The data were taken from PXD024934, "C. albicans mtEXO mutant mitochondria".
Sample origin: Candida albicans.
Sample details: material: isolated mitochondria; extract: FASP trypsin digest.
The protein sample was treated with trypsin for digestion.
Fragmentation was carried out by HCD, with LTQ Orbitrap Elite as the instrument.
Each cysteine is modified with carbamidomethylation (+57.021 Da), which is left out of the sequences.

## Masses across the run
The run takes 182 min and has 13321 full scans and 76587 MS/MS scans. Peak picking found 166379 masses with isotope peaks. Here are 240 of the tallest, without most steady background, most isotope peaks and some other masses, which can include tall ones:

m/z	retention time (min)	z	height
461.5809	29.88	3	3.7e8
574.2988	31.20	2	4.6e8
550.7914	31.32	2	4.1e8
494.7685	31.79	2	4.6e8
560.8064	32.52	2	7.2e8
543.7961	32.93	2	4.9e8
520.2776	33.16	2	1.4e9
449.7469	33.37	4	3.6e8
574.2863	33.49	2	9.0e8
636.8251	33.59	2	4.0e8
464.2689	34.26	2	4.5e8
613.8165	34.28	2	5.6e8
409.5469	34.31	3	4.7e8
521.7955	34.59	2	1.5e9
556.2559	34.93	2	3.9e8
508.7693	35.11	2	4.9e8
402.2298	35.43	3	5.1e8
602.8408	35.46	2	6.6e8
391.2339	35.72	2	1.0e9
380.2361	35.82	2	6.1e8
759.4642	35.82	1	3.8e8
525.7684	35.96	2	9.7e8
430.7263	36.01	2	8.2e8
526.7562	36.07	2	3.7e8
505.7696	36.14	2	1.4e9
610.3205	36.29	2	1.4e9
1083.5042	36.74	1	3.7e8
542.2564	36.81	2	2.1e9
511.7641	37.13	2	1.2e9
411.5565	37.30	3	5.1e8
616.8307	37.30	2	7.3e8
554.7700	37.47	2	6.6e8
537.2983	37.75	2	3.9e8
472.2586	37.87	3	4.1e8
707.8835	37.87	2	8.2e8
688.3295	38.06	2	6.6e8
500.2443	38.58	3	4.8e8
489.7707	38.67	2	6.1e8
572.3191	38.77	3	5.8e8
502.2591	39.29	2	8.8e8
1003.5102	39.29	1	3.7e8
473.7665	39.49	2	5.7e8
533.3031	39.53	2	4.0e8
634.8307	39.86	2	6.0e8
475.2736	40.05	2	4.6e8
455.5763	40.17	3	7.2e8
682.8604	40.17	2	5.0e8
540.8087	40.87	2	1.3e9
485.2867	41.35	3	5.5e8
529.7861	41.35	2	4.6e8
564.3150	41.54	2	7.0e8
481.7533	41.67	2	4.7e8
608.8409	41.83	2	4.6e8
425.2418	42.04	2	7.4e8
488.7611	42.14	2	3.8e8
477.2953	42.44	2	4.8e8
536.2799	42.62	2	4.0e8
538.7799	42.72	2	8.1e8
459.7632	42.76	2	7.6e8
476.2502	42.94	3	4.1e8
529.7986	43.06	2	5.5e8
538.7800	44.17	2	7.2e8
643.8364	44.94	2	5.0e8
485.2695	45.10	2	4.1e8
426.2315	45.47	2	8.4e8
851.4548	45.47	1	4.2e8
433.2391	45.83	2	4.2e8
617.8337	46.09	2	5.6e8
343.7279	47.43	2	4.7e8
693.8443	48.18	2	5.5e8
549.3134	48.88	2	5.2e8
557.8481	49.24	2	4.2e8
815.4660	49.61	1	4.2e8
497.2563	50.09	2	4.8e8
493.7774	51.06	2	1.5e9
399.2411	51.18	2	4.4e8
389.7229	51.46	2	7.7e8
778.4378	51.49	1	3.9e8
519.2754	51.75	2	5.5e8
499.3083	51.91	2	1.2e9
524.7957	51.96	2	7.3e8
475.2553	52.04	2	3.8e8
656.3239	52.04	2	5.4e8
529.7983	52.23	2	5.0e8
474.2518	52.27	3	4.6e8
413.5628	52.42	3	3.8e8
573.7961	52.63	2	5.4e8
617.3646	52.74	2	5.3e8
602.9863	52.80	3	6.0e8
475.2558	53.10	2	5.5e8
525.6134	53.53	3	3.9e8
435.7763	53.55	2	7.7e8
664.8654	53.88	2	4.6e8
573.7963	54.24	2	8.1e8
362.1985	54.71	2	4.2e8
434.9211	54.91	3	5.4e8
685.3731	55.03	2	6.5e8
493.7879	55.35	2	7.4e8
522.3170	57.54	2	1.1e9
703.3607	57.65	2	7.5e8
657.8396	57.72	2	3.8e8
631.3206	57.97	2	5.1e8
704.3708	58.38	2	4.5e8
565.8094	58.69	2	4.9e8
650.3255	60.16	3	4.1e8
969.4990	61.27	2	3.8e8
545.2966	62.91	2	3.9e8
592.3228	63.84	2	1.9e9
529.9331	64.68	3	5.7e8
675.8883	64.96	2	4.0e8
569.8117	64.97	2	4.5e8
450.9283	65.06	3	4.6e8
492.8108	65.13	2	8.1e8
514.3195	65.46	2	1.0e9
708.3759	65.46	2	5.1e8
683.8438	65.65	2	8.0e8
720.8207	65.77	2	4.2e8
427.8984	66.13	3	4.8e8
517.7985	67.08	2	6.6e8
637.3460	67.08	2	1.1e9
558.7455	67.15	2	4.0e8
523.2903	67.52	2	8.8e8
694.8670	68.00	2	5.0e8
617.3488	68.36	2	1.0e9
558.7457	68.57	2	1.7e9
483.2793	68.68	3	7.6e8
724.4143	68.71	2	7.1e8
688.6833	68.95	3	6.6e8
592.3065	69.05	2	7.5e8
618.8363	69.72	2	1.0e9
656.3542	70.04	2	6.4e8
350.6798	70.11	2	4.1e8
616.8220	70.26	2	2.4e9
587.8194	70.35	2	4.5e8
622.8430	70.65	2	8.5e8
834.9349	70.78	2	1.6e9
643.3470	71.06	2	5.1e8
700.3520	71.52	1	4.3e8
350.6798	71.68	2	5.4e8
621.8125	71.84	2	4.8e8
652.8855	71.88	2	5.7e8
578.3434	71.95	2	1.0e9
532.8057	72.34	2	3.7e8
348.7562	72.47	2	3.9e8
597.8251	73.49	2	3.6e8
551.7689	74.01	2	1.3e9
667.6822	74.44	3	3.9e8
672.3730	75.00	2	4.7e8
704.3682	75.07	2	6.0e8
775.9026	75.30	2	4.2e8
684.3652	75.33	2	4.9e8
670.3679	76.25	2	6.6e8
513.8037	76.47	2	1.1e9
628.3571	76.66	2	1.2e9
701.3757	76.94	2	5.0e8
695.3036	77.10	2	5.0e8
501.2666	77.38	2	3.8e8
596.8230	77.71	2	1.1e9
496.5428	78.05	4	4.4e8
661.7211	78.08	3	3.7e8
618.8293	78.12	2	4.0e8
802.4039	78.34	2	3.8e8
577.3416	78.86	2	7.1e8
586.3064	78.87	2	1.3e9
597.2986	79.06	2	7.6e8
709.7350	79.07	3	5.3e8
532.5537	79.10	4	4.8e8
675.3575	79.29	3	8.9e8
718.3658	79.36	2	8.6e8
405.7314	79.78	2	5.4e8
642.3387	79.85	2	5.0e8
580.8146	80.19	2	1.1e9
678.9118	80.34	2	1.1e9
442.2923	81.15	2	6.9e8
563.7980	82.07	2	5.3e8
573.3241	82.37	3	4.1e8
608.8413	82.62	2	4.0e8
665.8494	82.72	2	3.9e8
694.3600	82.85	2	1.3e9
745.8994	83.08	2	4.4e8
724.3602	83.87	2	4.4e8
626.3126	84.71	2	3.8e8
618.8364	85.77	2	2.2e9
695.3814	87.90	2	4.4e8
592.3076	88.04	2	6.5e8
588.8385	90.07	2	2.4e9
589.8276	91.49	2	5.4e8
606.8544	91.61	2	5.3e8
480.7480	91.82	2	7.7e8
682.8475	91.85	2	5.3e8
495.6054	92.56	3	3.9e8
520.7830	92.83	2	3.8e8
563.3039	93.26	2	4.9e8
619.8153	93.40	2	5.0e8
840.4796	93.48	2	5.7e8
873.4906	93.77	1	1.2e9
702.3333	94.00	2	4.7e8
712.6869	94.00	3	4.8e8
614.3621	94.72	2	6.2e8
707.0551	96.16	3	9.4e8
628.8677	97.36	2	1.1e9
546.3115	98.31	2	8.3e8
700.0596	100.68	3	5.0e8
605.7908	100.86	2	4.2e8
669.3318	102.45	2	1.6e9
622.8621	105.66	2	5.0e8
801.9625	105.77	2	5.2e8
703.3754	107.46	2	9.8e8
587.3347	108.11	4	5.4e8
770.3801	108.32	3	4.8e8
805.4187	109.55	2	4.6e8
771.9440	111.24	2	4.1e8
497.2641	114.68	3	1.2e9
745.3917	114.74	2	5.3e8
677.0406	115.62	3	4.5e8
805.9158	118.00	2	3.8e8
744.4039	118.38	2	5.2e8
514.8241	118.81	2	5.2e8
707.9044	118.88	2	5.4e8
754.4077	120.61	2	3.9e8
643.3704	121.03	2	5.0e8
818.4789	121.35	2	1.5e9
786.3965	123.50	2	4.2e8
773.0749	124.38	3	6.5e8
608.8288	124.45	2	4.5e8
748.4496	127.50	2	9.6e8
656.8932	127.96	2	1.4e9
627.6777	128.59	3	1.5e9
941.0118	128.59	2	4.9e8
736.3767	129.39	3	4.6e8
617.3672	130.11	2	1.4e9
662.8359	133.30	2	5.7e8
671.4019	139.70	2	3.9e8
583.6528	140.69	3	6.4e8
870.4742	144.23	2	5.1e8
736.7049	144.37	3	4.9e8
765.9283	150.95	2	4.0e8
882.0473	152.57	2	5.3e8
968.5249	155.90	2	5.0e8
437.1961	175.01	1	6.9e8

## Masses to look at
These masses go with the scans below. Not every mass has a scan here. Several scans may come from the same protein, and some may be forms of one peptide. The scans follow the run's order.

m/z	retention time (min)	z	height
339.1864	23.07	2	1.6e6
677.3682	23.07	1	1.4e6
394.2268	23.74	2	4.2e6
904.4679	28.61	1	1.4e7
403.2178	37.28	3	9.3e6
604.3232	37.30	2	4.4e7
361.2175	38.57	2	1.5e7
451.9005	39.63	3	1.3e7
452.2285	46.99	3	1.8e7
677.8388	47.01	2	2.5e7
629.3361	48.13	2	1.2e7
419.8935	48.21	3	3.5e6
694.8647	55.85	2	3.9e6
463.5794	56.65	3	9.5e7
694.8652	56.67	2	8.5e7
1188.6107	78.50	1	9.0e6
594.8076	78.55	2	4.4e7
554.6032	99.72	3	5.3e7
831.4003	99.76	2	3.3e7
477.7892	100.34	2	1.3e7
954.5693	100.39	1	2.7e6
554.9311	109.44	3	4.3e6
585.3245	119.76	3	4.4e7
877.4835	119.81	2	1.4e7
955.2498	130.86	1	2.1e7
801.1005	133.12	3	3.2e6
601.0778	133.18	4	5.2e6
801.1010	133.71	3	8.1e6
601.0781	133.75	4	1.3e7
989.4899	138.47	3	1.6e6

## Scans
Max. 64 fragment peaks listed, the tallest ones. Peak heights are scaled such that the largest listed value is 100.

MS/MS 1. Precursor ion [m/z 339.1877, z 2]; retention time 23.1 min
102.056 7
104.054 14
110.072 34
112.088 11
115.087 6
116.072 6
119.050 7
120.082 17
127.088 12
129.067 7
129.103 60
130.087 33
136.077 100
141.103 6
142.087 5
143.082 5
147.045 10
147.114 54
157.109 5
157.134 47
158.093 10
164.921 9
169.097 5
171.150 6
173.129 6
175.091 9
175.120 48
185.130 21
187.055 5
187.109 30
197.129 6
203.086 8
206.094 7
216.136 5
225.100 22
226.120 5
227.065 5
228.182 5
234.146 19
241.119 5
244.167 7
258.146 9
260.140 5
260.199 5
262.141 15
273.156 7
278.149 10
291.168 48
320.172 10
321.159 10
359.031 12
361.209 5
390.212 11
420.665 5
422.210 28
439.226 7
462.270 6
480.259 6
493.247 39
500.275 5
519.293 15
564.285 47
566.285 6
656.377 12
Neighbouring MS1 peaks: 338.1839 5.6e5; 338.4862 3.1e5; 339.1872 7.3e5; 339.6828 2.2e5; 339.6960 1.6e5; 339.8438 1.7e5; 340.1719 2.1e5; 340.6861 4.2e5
Sequence: LAAMGSK (0.99)
Source protein: Ribonuclease-III-like family protein (FOB64_003086, A0A8H6BYY0)
Labelled peaks: y1 = 147.11; y2 = 234.15; y3 = 291.17; y4 = 422.21; y5 = 493.25; y6 = 564.29; b2 = 185.13; y1-H2O = 129.10; y1-NH3 = 130.09; y2-H2O = 216.14; y3-H2O = 273.16; a2 = 157.13; imm M = 104.05

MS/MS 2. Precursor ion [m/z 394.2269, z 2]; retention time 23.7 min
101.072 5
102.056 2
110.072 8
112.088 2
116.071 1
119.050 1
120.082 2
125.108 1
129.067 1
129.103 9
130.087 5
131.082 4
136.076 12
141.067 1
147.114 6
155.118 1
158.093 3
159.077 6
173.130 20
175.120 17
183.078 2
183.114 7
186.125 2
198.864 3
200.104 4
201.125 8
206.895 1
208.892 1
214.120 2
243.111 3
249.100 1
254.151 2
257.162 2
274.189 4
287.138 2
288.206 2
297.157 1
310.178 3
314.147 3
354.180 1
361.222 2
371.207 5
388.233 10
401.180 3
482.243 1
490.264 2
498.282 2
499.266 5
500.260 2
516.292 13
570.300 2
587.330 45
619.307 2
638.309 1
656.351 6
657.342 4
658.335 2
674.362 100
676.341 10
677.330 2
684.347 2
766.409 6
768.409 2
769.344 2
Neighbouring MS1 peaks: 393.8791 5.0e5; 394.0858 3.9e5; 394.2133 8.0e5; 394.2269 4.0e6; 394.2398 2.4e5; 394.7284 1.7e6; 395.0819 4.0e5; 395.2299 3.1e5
Sequence: ISAQNVR (0.99)
Source protein: Ribonuclease-III-like family protein (FOB64_003086, A0A8H6BYY0)
Labelled peaks: y1 = 175.12; y2 = 274.19; y3 = 388.23; y4 = 516.29; y5 = 587.33; y6 = 674.36; b2 = 201.13; y1-NH3 = 158.09; y2-NH3 = 257.16; y3-NH3 = 371.21; y4-H2O = 498.28; y4-NH3 = 499.27; y5-NH3 = 570.30; y6-H2O = 656.35; y6-NH3 = 657.34; b2-H2O = 183.11; b3-H2O = 254.15; a2 = 173.13; internal SA-CO = 131.08; internal SA-H2O = 141.07; internal SA = 159.08; internal NV-CO = 186.13; internal AQ = 200.10; internal NV = 214.12; internal QN = 243.11; internal SAQ = 287.14; internal AQN = 314.15; internal SAQN = 401.18; imm Q = 101.07; imm R-NH3 = 112.09

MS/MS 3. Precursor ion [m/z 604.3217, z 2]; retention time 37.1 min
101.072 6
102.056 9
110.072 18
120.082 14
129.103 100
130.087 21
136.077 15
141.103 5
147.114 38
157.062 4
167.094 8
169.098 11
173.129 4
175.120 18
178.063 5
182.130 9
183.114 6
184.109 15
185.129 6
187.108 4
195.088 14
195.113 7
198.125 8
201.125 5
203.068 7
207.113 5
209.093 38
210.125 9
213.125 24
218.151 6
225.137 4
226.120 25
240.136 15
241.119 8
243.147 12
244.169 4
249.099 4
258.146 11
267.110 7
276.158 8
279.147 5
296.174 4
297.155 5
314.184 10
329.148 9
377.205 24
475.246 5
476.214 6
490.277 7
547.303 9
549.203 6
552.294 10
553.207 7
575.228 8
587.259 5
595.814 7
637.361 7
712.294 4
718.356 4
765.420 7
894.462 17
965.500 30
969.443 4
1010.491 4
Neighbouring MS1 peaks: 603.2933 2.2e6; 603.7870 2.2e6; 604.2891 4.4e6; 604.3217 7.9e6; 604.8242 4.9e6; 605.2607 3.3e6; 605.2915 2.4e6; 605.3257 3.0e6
Sequence: NKAEQFITEK (0.99)
Source protein: Ribonuclease-III-like family protein (FOB64_003086, A0A8H6BYY0)
Labelled peaks: y1 = 147.11; y2 = 276.16; y3 = 377.21; y5 = 637.36; y6 = 765.42; y7 = 894.46; y8 = 965.50; y9^2 = 547.30; b2 = 243.15; b3 = 314.18; b6 = 718.36; y1-H2O = 129.10; y1-NH3 = 130.09; y2-H2O = 258.15; b2-H2O = 225.14; b2-NH3 = 226.12; b3-H2O = 296.17; b3-NH3 = 297.16; parent-NH3^2 = 595.81; internal AEQ = 329.15; internal AEQF = 476.21; imm Q = 101.07; imm E = 102.06; imm F = 120.08

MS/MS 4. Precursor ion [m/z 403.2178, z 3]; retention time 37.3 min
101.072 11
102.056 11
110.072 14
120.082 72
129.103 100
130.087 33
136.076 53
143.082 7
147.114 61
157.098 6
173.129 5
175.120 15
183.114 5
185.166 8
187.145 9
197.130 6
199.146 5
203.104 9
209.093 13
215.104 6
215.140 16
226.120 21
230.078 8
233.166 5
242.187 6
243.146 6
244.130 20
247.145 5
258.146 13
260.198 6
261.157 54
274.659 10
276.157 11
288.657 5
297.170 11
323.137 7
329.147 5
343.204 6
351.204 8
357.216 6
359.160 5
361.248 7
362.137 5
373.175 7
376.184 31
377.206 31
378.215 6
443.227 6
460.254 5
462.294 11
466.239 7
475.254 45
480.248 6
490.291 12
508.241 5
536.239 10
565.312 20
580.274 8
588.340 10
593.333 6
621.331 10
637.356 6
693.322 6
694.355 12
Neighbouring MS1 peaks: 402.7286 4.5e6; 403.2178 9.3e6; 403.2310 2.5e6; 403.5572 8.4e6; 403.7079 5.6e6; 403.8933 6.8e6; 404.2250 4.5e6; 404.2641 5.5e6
Same neutral mass as scan 3, in a different charge state and at about the same time. Shared peaks include scan 3's b2, y1, y2, y3 and y5.
Sequence: NKAEQFITEK (0.99)
Source protein: Ribonuclease-III-like family protein (FOB64_003086, A0A8H6BYY0)
Labelled peaks: y1 = 147.11; y2 = 276.16; y3 = 377.21; y4 = 490.29; y5 = 637.36; b2 = 243.15; b4 = 443.23; y1-H2O = 129.10; y1-NH3 = 130.09; y2-H2O = 258.15; b2-NH3 = 226.12; internal AEQ = 329.15; imm Q = 101.07; imm E = 102.06; imm F = 120.08

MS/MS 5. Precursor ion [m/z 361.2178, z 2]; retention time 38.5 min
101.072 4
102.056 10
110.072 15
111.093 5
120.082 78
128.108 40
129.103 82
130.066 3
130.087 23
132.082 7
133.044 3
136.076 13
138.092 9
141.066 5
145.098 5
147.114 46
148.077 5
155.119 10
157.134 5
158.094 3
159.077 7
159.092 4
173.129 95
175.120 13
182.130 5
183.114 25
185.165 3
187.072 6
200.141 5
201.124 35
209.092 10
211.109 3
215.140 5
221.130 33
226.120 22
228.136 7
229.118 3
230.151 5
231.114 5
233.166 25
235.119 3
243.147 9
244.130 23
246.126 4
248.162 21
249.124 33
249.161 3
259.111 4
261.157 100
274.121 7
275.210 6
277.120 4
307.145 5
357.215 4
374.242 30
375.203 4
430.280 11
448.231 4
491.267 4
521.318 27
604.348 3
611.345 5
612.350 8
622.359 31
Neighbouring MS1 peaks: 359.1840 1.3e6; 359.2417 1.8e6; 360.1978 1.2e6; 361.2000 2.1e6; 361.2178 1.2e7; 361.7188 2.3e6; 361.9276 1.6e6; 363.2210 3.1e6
Sequence: TAAIFAK (0.35); else anything else (0.65)
Source protein: Ribonuclease-III-like family protein (FOB64_003086, A0A8H6BYY0), if the peptide is right
Labelled peaks: y1 = 147.11; b3 = 244.13; b4 = 357.22; y1-H2O = 129.10; y1-NH3 = 130.09; y2-H2O = 200.14; y2-NH3 = 201.12; b3-H2O = 226.12; a2 = 145.10; imm F = 120.08

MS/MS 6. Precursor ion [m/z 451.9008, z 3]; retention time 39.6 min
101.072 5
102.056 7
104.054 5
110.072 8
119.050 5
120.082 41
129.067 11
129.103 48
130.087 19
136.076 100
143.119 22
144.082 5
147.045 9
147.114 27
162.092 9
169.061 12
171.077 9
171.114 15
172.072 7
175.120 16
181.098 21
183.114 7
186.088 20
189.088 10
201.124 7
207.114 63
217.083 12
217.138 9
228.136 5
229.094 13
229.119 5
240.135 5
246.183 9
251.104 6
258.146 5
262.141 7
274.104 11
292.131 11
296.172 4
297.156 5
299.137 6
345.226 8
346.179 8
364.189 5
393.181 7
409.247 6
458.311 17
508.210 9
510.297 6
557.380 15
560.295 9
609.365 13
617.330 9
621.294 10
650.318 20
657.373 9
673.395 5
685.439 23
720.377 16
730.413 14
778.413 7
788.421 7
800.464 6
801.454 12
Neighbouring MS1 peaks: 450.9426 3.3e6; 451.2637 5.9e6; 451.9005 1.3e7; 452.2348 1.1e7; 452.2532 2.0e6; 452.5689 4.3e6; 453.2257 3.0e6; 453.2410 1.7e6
Sequence: SFGNGIKPYNEK (0.90)
Source protein: Ribonuclease-III-like family protein (FOB64_003086, A0A8H6BYY0)
Labelled peaks: y1 = 147.11; y5 = 650.32; y6 = 778.41; y10^2 = 560.30; b3 = 292.13; y1-H2O = 129.10; y1-NH3 = 130.09; y2-H2O = 258.15; a2 = 207.11; internal GNG = 229.09; imm E = 102.06; imm F = 120.08; imm Y = 136.08

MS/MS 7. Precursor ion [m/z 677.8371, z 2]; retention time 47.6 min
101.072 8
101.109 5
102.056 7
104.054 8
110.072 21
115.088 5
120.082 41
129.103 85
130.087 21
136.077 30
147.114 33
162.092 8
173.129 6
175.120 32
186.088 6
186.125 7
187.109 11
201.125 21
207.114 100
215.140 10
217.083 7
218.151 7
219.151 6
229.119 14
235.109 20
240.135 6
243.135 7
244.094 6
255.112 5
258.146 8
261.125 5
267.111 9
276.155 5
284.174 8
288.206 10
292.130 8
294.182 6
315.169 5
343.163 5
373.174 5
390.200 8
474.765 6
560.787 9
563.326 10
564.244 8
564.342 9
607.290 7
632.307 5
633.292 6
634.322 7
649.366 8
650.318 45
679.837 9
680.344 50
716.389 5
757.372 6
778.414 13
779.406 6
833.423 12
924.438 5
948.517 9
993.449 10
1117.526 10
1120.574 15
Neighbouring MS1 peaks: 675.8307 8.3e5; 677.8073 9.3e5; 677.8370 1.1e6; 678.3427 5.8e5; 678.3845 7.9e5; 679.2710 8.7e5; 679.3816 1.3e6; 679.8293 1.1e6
Compared with scan 6, the neutral mass is about 0.98 Da heavier. The peaks in common include scan 6's b3, y1, y5 and y6. Moved by the same mass, divided by the ion's charge: scan 6's y10^2 to 560.79.
Sequence: SFGN[Deamidated]GIKPYNEK (0.99)
Source protein: Ribonuclease-III-like family protein (FOB64_003086, A0A8H6BYY0)
Labelled peaks: y1 = 147.11; y2 = 276.16; y3 = 390.20; y5 = 650.32; y6 = 778.41; y8 = 948.52; y8^2 = 474.77; y10 = 1120.57; y10^2 = 560.79; y11^2 = 634.32; b2 = 235.11; b3 = 292.13; y1-H2O = 129.10; y1-NH3 = 130.09; y2-H2O = 258.15; y3-NH3 = 373.17; y5-H2O = 632.31; y5-NH3 = 633.29; a2 = 207.11; internal NE = 244.09; internal PY = 261.13; internal GN[Deamidated]GI = 343.16; imm K = 101.11; imm E = 102.06; imm F = 120.08; imm Y = 136.08

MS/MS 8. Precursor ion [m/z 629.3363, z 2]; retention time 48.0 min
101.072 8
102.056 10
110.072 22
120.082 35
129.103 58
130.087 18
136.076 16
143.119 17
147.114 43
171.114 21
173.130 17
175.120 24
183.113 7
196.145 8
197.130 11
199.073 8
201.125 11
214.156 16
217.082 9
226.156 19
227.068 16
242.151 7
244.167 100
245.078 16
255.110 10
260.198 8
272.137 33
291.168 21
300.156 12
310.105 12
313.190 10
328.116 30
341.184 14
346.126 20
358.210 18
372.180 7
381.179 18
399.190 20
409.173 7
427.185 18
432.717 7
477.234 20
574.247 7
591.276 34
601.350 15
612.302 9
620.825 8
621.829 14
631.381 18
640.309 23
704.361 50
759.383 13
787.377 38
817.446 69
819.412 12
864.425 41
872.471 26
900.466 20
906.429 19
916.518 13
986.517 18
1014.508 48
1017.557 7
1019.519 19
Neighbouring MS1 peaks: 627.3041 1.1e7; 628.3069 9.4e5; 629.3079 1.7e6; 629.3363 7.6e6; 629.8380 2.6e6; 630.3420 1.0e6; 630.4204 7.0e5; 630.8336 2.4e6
Sequence: RDPEAAFINPK (0.99)
Source protein: Ribonuclease-III-like family protein (FOB64_003086, A0A8H6BYY0)
Labelled peaks: y1 = 147.11; y2 = 244.17; y3 = 358.21; b2 = 272.14; b6 = 640.31; b7 = 787.38; b8 = 900.47; b9 = 1014.51; y1-H2O = 129.10; y1-NH3 = 130.09; y2-H2O = 226.16; y3-NH3 = 341.18; b2-NH3 = 255.11; a7 = 759.38; a8 = 872.47; a9 = 986.52; parent-NH3^2 = 620.83; imm E = 102.06; imm F = 120.08

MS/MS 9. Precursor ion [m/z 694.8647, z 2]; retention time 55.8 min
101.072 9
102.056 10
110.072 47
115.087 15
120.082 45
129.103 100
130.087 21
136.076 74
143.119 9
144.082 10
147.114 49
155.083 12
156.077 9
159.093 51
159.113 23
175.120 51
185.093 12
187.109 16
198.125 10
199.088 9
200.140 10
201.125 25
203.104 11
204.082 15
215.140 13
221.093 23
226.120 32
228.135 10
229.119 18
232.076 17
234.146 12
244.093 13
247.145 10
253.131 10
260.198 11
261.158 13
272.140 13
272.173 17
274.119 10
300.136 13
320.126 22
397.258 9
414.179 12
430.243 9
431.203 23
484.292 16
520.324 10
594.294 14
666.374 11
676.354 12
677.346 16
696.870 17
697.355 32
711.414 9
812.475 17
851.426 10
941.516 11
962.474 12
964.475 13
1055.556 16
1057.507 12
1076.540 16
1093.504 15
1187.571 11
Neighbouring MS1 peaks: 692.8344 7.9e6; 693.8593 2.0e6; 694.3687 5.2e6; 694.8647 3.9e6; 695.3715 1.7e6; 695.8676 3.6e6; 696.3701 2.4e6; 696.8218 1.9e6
Sequence: YGLNETNISHIK (0.99)
Source protein: Ribonuclease-III-like family protein (FOB64_003086, A0A8H6BYY0)
Labelled peaks: y1 = 147.11; y2 = 260.20; y3 = 397.26; y4 = 484.29; y6 = 711.41; y7 = 812.48; y8 = 941.52; y9 = 1055.56; b2 = 221.09; y1-H2O = 129.10; y1-NH3 = 130.09; b4-NH3 = 431.20; imm E = 102.06; imm H = 110.07; imm Y = 136.08

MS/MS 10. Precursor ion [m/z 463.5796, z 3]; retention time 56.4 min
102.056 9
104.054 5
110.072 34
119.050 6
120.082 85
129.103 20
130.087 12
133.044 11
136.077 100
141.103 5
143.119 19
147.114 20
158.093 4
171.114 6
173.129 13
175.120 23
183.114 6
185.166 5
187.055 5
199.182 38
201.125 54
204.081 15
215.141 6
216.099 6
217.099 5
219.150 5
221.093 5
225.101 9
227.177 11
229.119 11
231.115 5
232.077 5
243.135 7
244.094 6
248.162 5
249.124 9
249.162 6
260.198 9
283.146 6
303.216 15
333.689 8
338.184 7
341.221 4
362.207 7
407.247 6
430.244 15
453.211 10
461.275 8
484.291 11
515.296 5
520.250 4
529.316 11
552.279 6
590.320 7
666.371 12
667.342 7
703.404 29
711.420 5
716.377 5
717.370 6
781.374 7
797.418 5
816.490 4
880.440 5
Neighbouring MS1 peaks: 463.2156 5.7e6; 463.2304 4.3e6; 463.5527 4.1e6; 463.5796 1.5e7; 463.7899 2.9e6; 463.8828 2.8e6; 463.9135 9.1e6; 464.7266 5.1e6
The same neutral mass as scan 9, at another charge. The peaks in common include that scan's b2, y1, y2, y4 and y6.
Sequence: YGLNETNISHIK (0.90)
Source protein: Ribonuclease-III-like family protein (FOB64_003086, A0A8H6BYY0)
Labelled peaks: y1 = 147.11; y2 = 260.20; y4 = 484.29; y6 = 711.42; b2 = 221.09; y1-H2O = 129.10; y1-NH3 = 130.09; internal ISH = 338.18; imm E = 102.06; imm H = 110.07; imm Y = 136.08

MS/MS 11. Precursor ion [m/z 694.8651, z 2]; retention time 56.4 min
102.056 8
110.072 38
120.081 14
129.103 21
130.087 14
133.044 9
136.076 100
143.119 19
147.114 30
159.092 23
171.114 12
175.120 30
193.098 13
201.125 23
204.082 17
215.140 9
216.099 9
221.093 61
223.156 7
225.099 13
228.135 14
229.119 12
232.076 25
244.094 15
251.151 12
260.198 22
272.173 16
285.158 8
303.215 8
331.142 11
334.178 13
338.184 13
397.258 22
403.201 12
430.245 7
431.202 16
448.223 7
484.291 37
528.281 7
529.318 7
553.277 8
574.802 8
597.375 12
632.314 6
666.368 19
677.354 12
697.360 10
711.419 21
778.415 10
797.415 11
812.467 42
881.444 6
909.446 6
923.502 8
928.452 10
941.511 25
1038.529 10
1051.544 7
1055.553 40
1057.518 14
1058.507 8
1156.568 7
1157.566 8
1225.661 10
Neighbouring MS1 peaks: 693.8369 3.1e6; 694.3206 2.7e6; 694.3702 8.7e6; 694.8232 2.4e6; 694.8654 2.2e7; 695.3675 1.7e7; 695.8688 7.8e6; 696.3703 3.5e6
Same precursor as scan 9. Shared peaks include that scan's y1, y2, y3, y4, y6, y7, y8 and y9.
Sequence: YGLNETNISHIK (0.99)
Source protein: Ribonuclease-III-like family protein (FOB64_003086, A0A8H6BYY0)
Labelled peaks: y1 = 147.11; y2 = 260.20; y3 = 397.26; y4 = 484.29; y5 = 597.38; y6 = 711.42; y7 = 812.47; y8 = 941.51; y9 = 1055.55; y9^2 = 528.28; y11 = 1225.66; b2 = 221.09; b3 = 334.18; b4 = 448.22; y1-H2O = 129.10; y1-NH3 = 130.09; y8-H2O = 923.50; y9-NH3 = 1038.53; a2 = 193.10; internal GL-CO = 143.12; internal GL = 171.11; internal IS = 201.13; internal TN = 216.10; internal HI-CO = 223.16; internal SH = 225.10; internal LN = 228.14; internal NE = 244.09; internal HI = 251.15; internal GLN = 285.16; internal ISH = 338.18; imm E = 102.06; imm H = 110.07; imm Y = 136.08

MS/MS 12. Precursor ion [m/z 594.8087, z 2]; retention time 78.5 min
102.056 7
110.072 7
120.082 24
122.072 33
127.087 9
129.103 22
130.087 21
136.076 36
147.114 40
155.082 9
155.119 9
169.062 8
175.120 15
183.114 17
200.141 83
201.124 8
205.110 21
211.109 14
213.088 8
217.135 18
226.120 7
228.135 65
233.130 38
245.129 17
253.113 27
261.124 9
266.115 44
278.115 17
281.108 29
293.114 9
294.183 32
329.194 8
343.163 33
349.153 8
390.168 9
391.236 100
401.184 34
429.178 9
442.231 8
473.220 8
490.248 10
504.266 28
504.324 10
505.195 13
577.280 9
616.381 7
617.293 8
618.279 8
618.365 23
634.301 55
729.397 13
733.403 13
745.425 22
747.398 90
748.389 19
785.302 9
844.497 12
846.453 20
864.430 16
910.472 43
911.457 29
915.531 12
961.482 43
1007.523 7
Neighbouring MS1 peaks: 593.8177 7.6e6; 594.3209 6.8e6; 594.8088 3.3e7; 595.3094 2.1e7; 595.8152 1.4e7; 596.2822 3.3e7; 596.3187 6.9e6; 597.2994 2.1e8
Sequence: NLDVLGSPMSR (0.99)
Source protein: Ribonuclease-III-like family protein (FOB64_003086, A0A8H6BYY0)
Labelled peaks: y1 = 175.12; y4 = 490.25; y5 = 577.28; y6 = 634.30; y8 = 846.45; y9 = 961.48; b2 = 228.14; b3 = 343.16; b4 = 442.23; y4-NH3 = 473.22; b2-NH3 = 211.11; a2 = 200.14

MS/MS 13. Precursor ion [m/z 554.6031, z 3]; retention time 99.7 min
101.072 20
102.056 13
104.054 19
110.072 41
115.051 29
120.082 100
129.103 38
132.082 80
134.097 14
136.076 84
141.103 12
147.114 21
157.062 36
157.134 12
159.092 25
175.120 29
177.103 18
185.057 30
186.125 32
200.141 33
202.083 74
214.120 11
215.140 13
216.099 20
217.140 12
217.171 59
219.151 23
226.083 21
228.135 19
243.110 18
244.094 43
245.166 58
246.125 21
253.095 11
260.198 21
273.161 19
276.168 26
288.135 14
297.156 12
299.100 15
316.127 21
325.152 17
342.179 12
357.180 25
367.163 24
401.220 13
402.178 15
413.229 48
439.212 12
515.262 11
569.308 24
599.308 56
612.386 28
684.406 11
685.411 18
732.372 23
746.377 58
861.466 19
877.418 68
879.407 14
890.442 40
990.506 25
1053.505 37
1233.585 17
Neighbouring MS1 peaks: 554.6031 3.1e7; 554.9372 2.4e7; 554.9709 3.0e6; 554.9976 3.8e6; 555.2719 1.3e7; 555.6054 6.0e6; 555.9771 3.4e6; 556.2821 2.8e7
Sequence: SNNINEIMFWHTR (0.99)
Source protein: Ribonuclease-III-like family protein (FOB64_003086, A0A8H6BYY0)
Labelled peaks: y1 = 175.12; y2 = 276.17; y3 = 413.23; y4 = 599.31; y5 = 746.38; y6 = 877.42; y6^2 = 439.21; y7 = 990.51; y9 = 1233.59; b2 = 202.08; b3 = 316.13; b2-NH3 = 185.06; b3-NH3 = 299.10; a3 = 288.14; internal NNI = 342.18; internal INE = 357.18; imm E = 102.06; imm M = 104.05; imm H = 110.07; imm F = 120.08; imm W = 159.09

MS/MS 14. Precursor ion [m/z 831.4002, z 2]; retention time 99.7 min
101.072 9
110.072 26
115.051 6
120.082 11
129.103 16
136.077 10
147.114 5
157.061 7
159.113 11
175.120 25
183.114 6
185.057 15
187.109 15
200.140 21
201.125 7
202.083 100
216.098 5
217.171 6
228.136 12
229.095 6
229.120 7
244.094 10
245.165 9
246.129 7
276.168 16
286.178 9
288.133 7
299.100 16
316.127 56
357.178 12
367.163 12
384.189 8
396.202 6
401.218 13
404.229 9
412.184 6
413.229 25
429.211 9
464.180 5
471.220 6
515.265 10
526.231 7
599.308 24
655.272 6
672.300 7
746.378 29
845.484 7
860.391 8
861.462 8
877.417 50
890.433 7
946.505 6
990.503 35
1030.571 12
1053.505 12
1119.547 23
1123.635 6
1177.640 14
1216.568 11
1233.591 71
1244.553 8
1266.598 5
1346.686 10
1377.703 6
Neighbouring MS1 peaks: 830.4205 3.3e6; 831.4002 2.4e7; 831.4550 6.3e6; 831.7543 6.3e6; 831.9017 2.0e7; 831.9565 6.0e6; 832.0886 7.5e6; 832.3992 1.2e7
The same neutral mass as scan 13, in a different charge state and at about the same time. The peaks in common include scan 13's y1, y2, y3, y4, y5, y6, y7 and y9.
Sequence: SNNINEIMFWHTR (0.99)
Source protein: Ribonuclease-III-like family protein (FOB64_003086, A0A8H6BYY0)
Labelled peaks: y1 = 175.12; y2 = 276.17; y3 = 413.23; y4 = 599.31; y5 = 746.38; y6 = 877.42; y7 = 990.50; y8 = 1119.55; y9 = 1233.59; y10 = 1346.69; b2 = 202.08; b3 = 316.13; b4 = 429.21; b6 = 672.30; y3-NH3 = 396.20; y6-NH3 = 860.39; y9-NH3 = 1216.57; b2-NH3 = 185.06; b3-NH3 = 299.10; b4-NH3 = 412.18; b5-NH3 = 526.23; b6-NH3 = 655.27; a3 = 288.13; a4 = 401.22; internal NI-CO = 200.14; internal NE-CO = 216.10; internal NI = 228.14; internal NN = 229.10; internal NE = 244.09; internal INE = 357.18; internal FWH = 471.22; imm H = 110.07; imm F = 120.08

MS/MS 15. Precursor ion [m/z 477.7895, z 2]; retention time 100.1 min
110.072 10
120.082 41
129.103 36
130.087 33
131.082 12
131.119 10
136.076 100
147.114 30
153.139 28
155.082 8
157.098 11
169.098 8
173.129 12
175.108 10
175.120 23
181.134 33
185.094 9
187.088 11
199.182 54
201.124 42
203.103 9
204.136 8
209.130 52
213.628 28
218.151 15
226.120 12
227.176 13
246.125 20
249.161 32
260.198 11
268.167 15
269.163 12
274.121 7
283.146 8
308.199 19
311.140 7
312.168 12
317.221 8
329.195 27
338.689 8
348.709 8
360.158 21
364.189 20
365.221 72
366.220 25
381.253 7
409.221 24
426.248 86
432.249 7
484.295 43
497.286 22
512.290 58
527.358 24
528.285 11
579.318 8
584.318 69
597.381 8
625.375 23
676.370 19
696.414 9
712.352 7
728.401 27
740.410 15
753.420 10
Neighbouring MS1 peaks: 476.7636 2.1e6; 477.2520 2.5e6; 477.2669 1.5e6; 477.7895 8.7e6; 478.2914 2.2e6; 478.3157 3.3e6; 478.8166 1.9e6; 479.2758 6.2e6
Sequence: LLSLYFAK (0.98)
Source protein: Ribonuclease-III-like family protein (FOB64_003086, A0A8H6BYY0)
Labelled peaks: y1 = 147.11; y2 = 218.15; y3 = 365.22; y4 = 528.29; y6 = 728.40; b2 = 227.18; y1-H2O = 129.10; y1-NH3 = 130.09; y2-NH3 = 201.12; a2 = 199.18; internal SLY = 364.19; imm F = 120.08; imm Y = 136.08

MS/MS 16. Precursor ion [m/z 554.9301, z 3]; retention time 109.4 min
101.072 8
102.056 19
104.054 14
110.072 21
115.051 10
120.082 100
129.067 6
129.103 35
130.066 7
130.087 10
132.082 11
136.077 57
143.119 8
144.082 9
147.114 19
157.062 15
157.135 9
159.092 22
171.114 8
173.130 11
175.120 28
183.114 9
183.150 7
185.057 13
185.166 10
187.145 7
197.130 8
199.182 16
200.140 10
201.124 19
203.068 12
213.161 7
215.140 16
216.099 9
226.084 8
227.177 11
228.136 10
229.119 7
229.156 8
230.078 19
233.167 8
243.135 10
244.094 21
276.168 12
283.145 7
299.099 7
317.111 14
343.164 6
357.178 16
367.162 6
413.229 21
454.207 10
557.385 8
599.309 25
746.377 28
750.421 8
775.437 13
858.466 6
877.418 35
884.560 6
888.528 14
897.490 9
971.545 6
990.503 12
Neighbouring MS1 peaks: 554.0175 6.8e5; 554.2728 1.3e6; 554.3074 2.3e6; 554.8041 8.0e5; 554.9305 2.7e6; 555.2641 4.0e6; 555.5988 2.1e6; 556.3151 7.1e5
Compared with scan 13, the neutral mass is about 0.98 Da heavier. Shared peaks include scan 13's y1, y2, y3, y4, y5, y6 and y7. Shifted by that mass: scan 13's b2 to 203.07, b3 to 317.11.
Sequence: SN[Deamidated]NINEIMFWHTR (0.85); else SNN[Deamidated]INEIMFWHTR (0.15)
Source protein: Ribonuclease-III-like family protein (FOB64_003086, A0A8H6BYY0)
Labelled peaks, taking the likeliest candidate: y1 = 175.12; y2 = 276.17; y3 = 413.23; y4 = 599.31; y5 = 746.38; y6 = 877.42; y7 = 990.50; b2 = 203.07; b3 = 317.11; b2-H2O = 185.06; b3-H2O = 299.10; internal N[Deamidated]NI = 343.16; internal INE = 357.18; imm E = 102.06; imm M = 104.05; imm H = 110.07; imm F = 120.08; imm W = 159.09

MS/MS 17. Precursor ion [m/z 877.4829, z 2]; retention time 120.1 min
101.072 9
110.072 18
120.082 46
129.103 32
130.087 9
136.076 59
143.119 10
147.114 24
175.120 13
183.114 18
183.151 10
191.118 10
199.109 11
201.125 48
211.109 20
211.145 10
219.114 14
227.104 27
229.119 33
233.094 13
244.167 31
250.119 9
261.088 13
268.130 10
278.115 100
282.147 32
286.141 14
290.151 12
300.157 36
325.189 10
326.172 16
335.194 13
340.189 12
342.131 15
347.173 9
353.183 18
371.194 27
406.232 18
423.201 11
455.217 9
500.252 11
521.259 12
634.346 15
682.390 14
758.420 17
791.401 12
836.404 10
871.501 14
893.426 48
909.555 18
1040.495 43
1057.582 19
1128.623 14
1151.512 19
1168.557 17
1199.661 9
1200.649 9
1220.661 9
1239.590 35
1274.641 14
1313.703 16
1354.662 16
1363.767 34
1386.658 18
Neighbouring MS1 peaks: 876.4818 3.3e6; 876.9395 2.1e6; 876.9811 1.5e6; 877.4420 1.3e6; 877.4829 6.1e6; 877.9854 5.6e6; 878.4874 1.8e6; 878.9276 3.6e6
Sequence: YNIPDEIALQVITHK (0.90)
Source protein: Ribonuclease-III-like family protein (FOB64_003086, A0A8H6BYY0)
Labelled peaks: y1 = 147.11; y8 = 909.56; y12 = 1363.77; y12^2 = 682.39; b2 = 278.12; y1-H2O = 129.10; y1-NH3 = 130.09; b2-NH3 = 261.09; a2 = 250.12; internal NIP = 325.19; internal IPD = 326.17; internal PDE = 342.13; internal IPDE = 455.22; imm Q = 101.07; imm H = 110.07; imm Y = 136.08

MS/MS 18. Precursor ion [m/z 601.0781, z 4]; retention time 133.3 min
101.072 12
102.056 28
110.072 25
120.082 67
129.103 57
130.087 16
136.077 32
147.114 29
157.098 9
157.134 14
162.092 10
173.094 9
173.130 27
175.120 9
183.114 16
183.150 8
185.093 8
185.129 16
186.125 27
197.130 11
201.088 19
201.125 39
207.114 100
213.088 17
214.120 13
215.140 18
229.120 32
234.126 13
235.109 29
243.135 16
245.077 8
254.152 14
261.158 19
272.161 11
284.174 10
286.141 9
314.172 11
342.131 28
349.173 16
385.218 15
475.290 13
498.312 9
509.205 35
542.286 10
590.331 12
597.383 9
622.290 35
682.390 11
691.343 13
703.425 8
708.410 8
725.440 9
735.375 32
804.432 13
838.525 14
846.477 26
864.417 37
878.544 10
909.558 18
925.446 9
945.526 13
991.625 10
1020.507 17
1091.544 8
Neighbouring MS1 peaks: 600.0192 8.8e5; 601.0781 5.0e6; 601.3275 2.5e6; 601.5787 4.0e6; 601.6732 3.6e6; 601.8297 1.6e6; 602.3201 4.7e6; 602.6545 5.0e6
Against scan 17, this peptide measures about 647.33 Da heavier. Recurring here: scan 17's y1, y8 and y12^2. Shifted by that mass: that scan's b2 to 925.45 (b8 here).
Sequence: SFLGDKYNIPDEIALQVITHK (0.99)
Source protein: Ribonuclease-III-like family protein (FOB64_003086, A0A8H6BYY0)
Labelled peaks: y1 = 147.11; y2 = 284.17; y3 = 385.22; y4 = 498.31; y5 = 597.38; y6 = 725.44; y7 = 838.53; y8 = 909.56; y12^2 = 682.39; b2 = 235.11; b8 = 925.45; y1-H2O = 129.10; y1-NH3 = 130.09; y6-NH3 = 708.41; b9-H2O = 1020.51; a2 = 207.11; internal LGD = 286.14; internal EIA = 314.17; internal PDE = 342.13; imm Q = 101.07; imm E = 102.06; imm H = 110.07; imm F = 120.08; imm Y = 136.08

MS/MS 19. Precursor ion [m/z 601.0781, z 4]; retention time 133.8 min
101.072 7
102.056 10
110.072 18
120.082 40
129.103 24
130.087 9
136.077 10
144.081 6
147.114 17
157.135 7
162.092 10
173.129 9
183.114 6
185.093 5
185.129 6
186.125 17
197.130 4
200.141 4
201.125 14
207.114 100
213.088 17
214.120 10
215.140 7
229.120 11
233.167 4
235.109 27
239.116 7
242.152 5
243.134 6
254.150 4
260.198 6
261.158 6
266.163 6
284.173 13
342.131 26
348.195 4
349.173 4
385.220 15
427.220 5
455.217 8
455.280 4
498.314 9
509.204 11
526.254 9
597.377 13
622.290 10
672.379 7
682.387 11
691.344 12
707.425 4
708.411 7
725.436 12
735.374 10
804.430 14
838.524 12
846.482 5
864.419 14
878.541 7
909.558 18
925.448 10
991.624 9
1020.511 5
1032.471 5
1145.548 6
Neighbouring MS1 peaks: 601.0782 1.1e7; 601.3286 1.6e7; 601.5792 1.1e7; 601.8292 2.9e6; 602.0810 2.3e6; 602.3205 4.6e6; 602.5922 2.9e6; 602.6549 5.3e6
The same precursor as scan 18. Shared peaks include that scan's y1, y2, y3, y5, y6, y7, y8 and y12^2.
Sequence: SFLGDKYNIPDEIALQVITHK (0.99)
Source protein: Ribonuclease-III-like family protein (FOB64_003086, A0A8H6BYY0)
Labelled peaks: y1 = 147.11; y2 = 284.17; y3 = 385.22; y5 = 597.38; y6 = 725.44; y7 = 838.52; y8 = 909.56; y8^2 = 455.28; y12^2 = 682.39; b2 = 235.11; b3 = 348.20; b8 = 925.45; y1-H2O = 129.10; y1-NH3 = 130.09; y2-H2O = 266.16; y6-H2O = 707.43; y6-NH3 = 708.41; a2 = 207.11; internal IA-CO = 157.14; internal PD-CO = 185.09; internal IA = 185.13; internal IT-H2O = 197.13; internal PD = 213.09; internal IT = 215.14; internal TH = 239.12; internal LQ = 242.15; internal EI = 243.13; internal PDE = 342.13; internal IPDE = 455.22; internal PDEIA = 526.25; imm Q = 101.07; imm E = 102.06; imm H = 110.07; imm F = 120.08; imm Y = 136.08

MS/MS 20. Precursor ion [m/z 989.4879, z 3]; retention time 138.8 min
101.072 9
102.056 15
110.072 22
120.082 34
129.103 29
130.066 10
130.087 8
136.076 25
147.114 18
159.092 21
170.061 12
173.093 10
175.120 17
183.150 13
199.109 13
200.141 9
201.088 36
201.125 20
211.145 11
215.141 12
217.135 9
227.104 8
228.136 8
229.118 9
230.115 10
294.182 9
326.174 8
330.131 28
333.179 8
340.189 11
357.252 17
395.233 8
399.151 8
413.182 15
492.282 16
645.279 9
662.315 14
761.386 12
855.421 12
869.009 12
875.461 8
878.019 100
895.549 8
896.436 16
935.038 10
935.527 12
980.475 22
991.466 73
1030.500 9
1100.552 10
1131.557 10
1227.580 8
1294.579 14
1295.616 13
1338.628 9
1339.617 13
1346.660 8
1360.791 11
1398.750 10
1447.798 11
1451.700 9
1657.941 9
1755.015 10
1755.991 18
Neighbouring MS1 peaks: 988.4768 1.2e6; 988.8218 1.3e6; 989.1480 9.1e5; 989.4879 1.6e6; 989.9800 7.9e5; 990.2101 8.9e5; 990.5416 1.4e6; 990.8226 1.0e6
Sequence: unknown

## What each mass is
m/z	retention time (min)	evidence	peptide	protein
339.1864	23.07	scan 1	LAAMGSK	Ribonuclease-III-like family protein (A0A8H6BYY0)
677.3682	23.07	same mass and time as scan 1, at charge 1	LAAMGSK	Ribonuclease-III-like family protein (A0A8H6BYY0)
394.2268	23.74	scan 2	ISAQNVR	Ribonuclease-III-like family protein (A0A8H6BYY0)
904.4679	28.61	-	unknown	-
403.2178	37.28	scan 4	NKAEQFITEK	Ribonuclease-III-like family protein (A0A8H6BYY0)
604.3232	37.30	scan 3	NKAEQFITEK	Ribonuclease-III-like family protein (A0A8H6BYY0)
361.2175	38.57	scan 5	TAAIFAK (only a guess)	Ribonuclease-III-like family protein (A0A8H6BYY0), if the peptide is right
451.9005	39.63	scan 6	SFGNGIKPYNEK	Ribonuclease-III-like family protein (A0A8H6BYY0)
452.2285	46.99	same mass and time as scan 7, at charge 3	SFGN[Deamidated]GIKPYNEK	Ribonuclease-III-like family protein (A0A8H6BYY0)
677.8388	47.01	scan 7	SFGN[Deamidated]GIKPYNEK	Ribonuclease-III-like family protein (A0A8H6BYY0)
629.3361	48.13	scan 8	RDPEAAFINPK	Ribonuclease-III-like family protein (A0A8H6BYY0)
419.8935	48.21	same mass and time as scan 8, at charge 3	RDPEAAFINPK	Ribonuclease-III-like family protein (A0A8H6BYY0)
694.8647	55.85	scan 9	YGLNETNISHIK	Ribonuclease-III-like family protein (A0A8H6BYY0)
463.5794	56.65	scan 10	YGLNETNISHIK	Ribonuclease-III-like family protein (A0A8H6BYY0)
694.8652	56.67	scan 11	YGLNETNISHIK	Ribonuclease-III-like family protein (A0A8H6BYY0)
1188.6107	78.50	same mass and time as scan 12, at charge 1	NLDVLGSPMSR	Ribonuclease-III-like family protein (A0A8H6BYY0)
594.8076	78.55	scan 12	NLDVLGSPMSR	Ribonuclease-III-like family protein (A0A8H6BYY0)
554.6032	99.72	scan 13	SNNINEIMFWHTR	Ribonuclease-III-like family protein (A0A8H6BYY0)
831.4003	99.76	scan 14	SNNINEIMFWHTR	Ribonuclease-III-like family protein (A0A8H6BYY0)
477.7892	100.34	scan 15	LLSLYFAK	Ribonuclease-III-like family protein (A0A8H6BYY0)
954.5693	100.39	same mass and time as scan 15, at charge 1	LLSLYFAK	Ribonuclease-III-like family protein (A0A8H6BYY0)
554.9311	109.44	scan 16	SN[Deamidated]NINEIMFWHTR (site uncertain)	Ribonuclease-III-like family protein (A0A8H6BYY0)
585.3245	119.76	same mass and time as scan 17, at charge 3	YNIPDEIALQVITHK	Ribonuclease-III-like family protein (A0A8H6BYY0)
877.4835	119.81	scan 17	YNIPDEIALQVITHK	Ribonuclease-III-like family protein (A0A8H6BYY0)
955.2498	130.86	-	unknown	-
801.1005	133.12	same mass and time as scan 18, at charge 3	SFLGDKYNIPDEIALQVITHK	Ribonuclease-III-like family protein (A0A8H6BYY0)
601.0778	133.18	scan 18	SFLGDKYNIPDEIALQVITHK	Ribonuclease-III-like family protein (A0A8H6BYY0)
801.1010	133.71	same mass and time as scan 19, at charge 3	SFLGDKYNIPDEIALQVITHK	Ribonuclease-III-like family protein (A0A8H6BYY0)
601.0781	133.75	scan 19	SFLGDKYNIPDEIALQVITHK	Ribonuclease-III-like family protein (A0A8H6BYY0)
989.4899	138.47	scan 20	unknown	-

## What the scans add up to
- Scans 1, 2, 3, 4, 6, 7, 8, 9, 10, 11, 12, 13, 14, 15, 16, 17, 18 and 19: 11 peptides of Ribonuclease-III-like family protein (FOB64_003086, A0A8H6BYY0). These scans cover residues 37-47, 51-110, 127-137, 151-163, 196-205 and 213-219 of its 220 residues. Scan 5 may belong here too.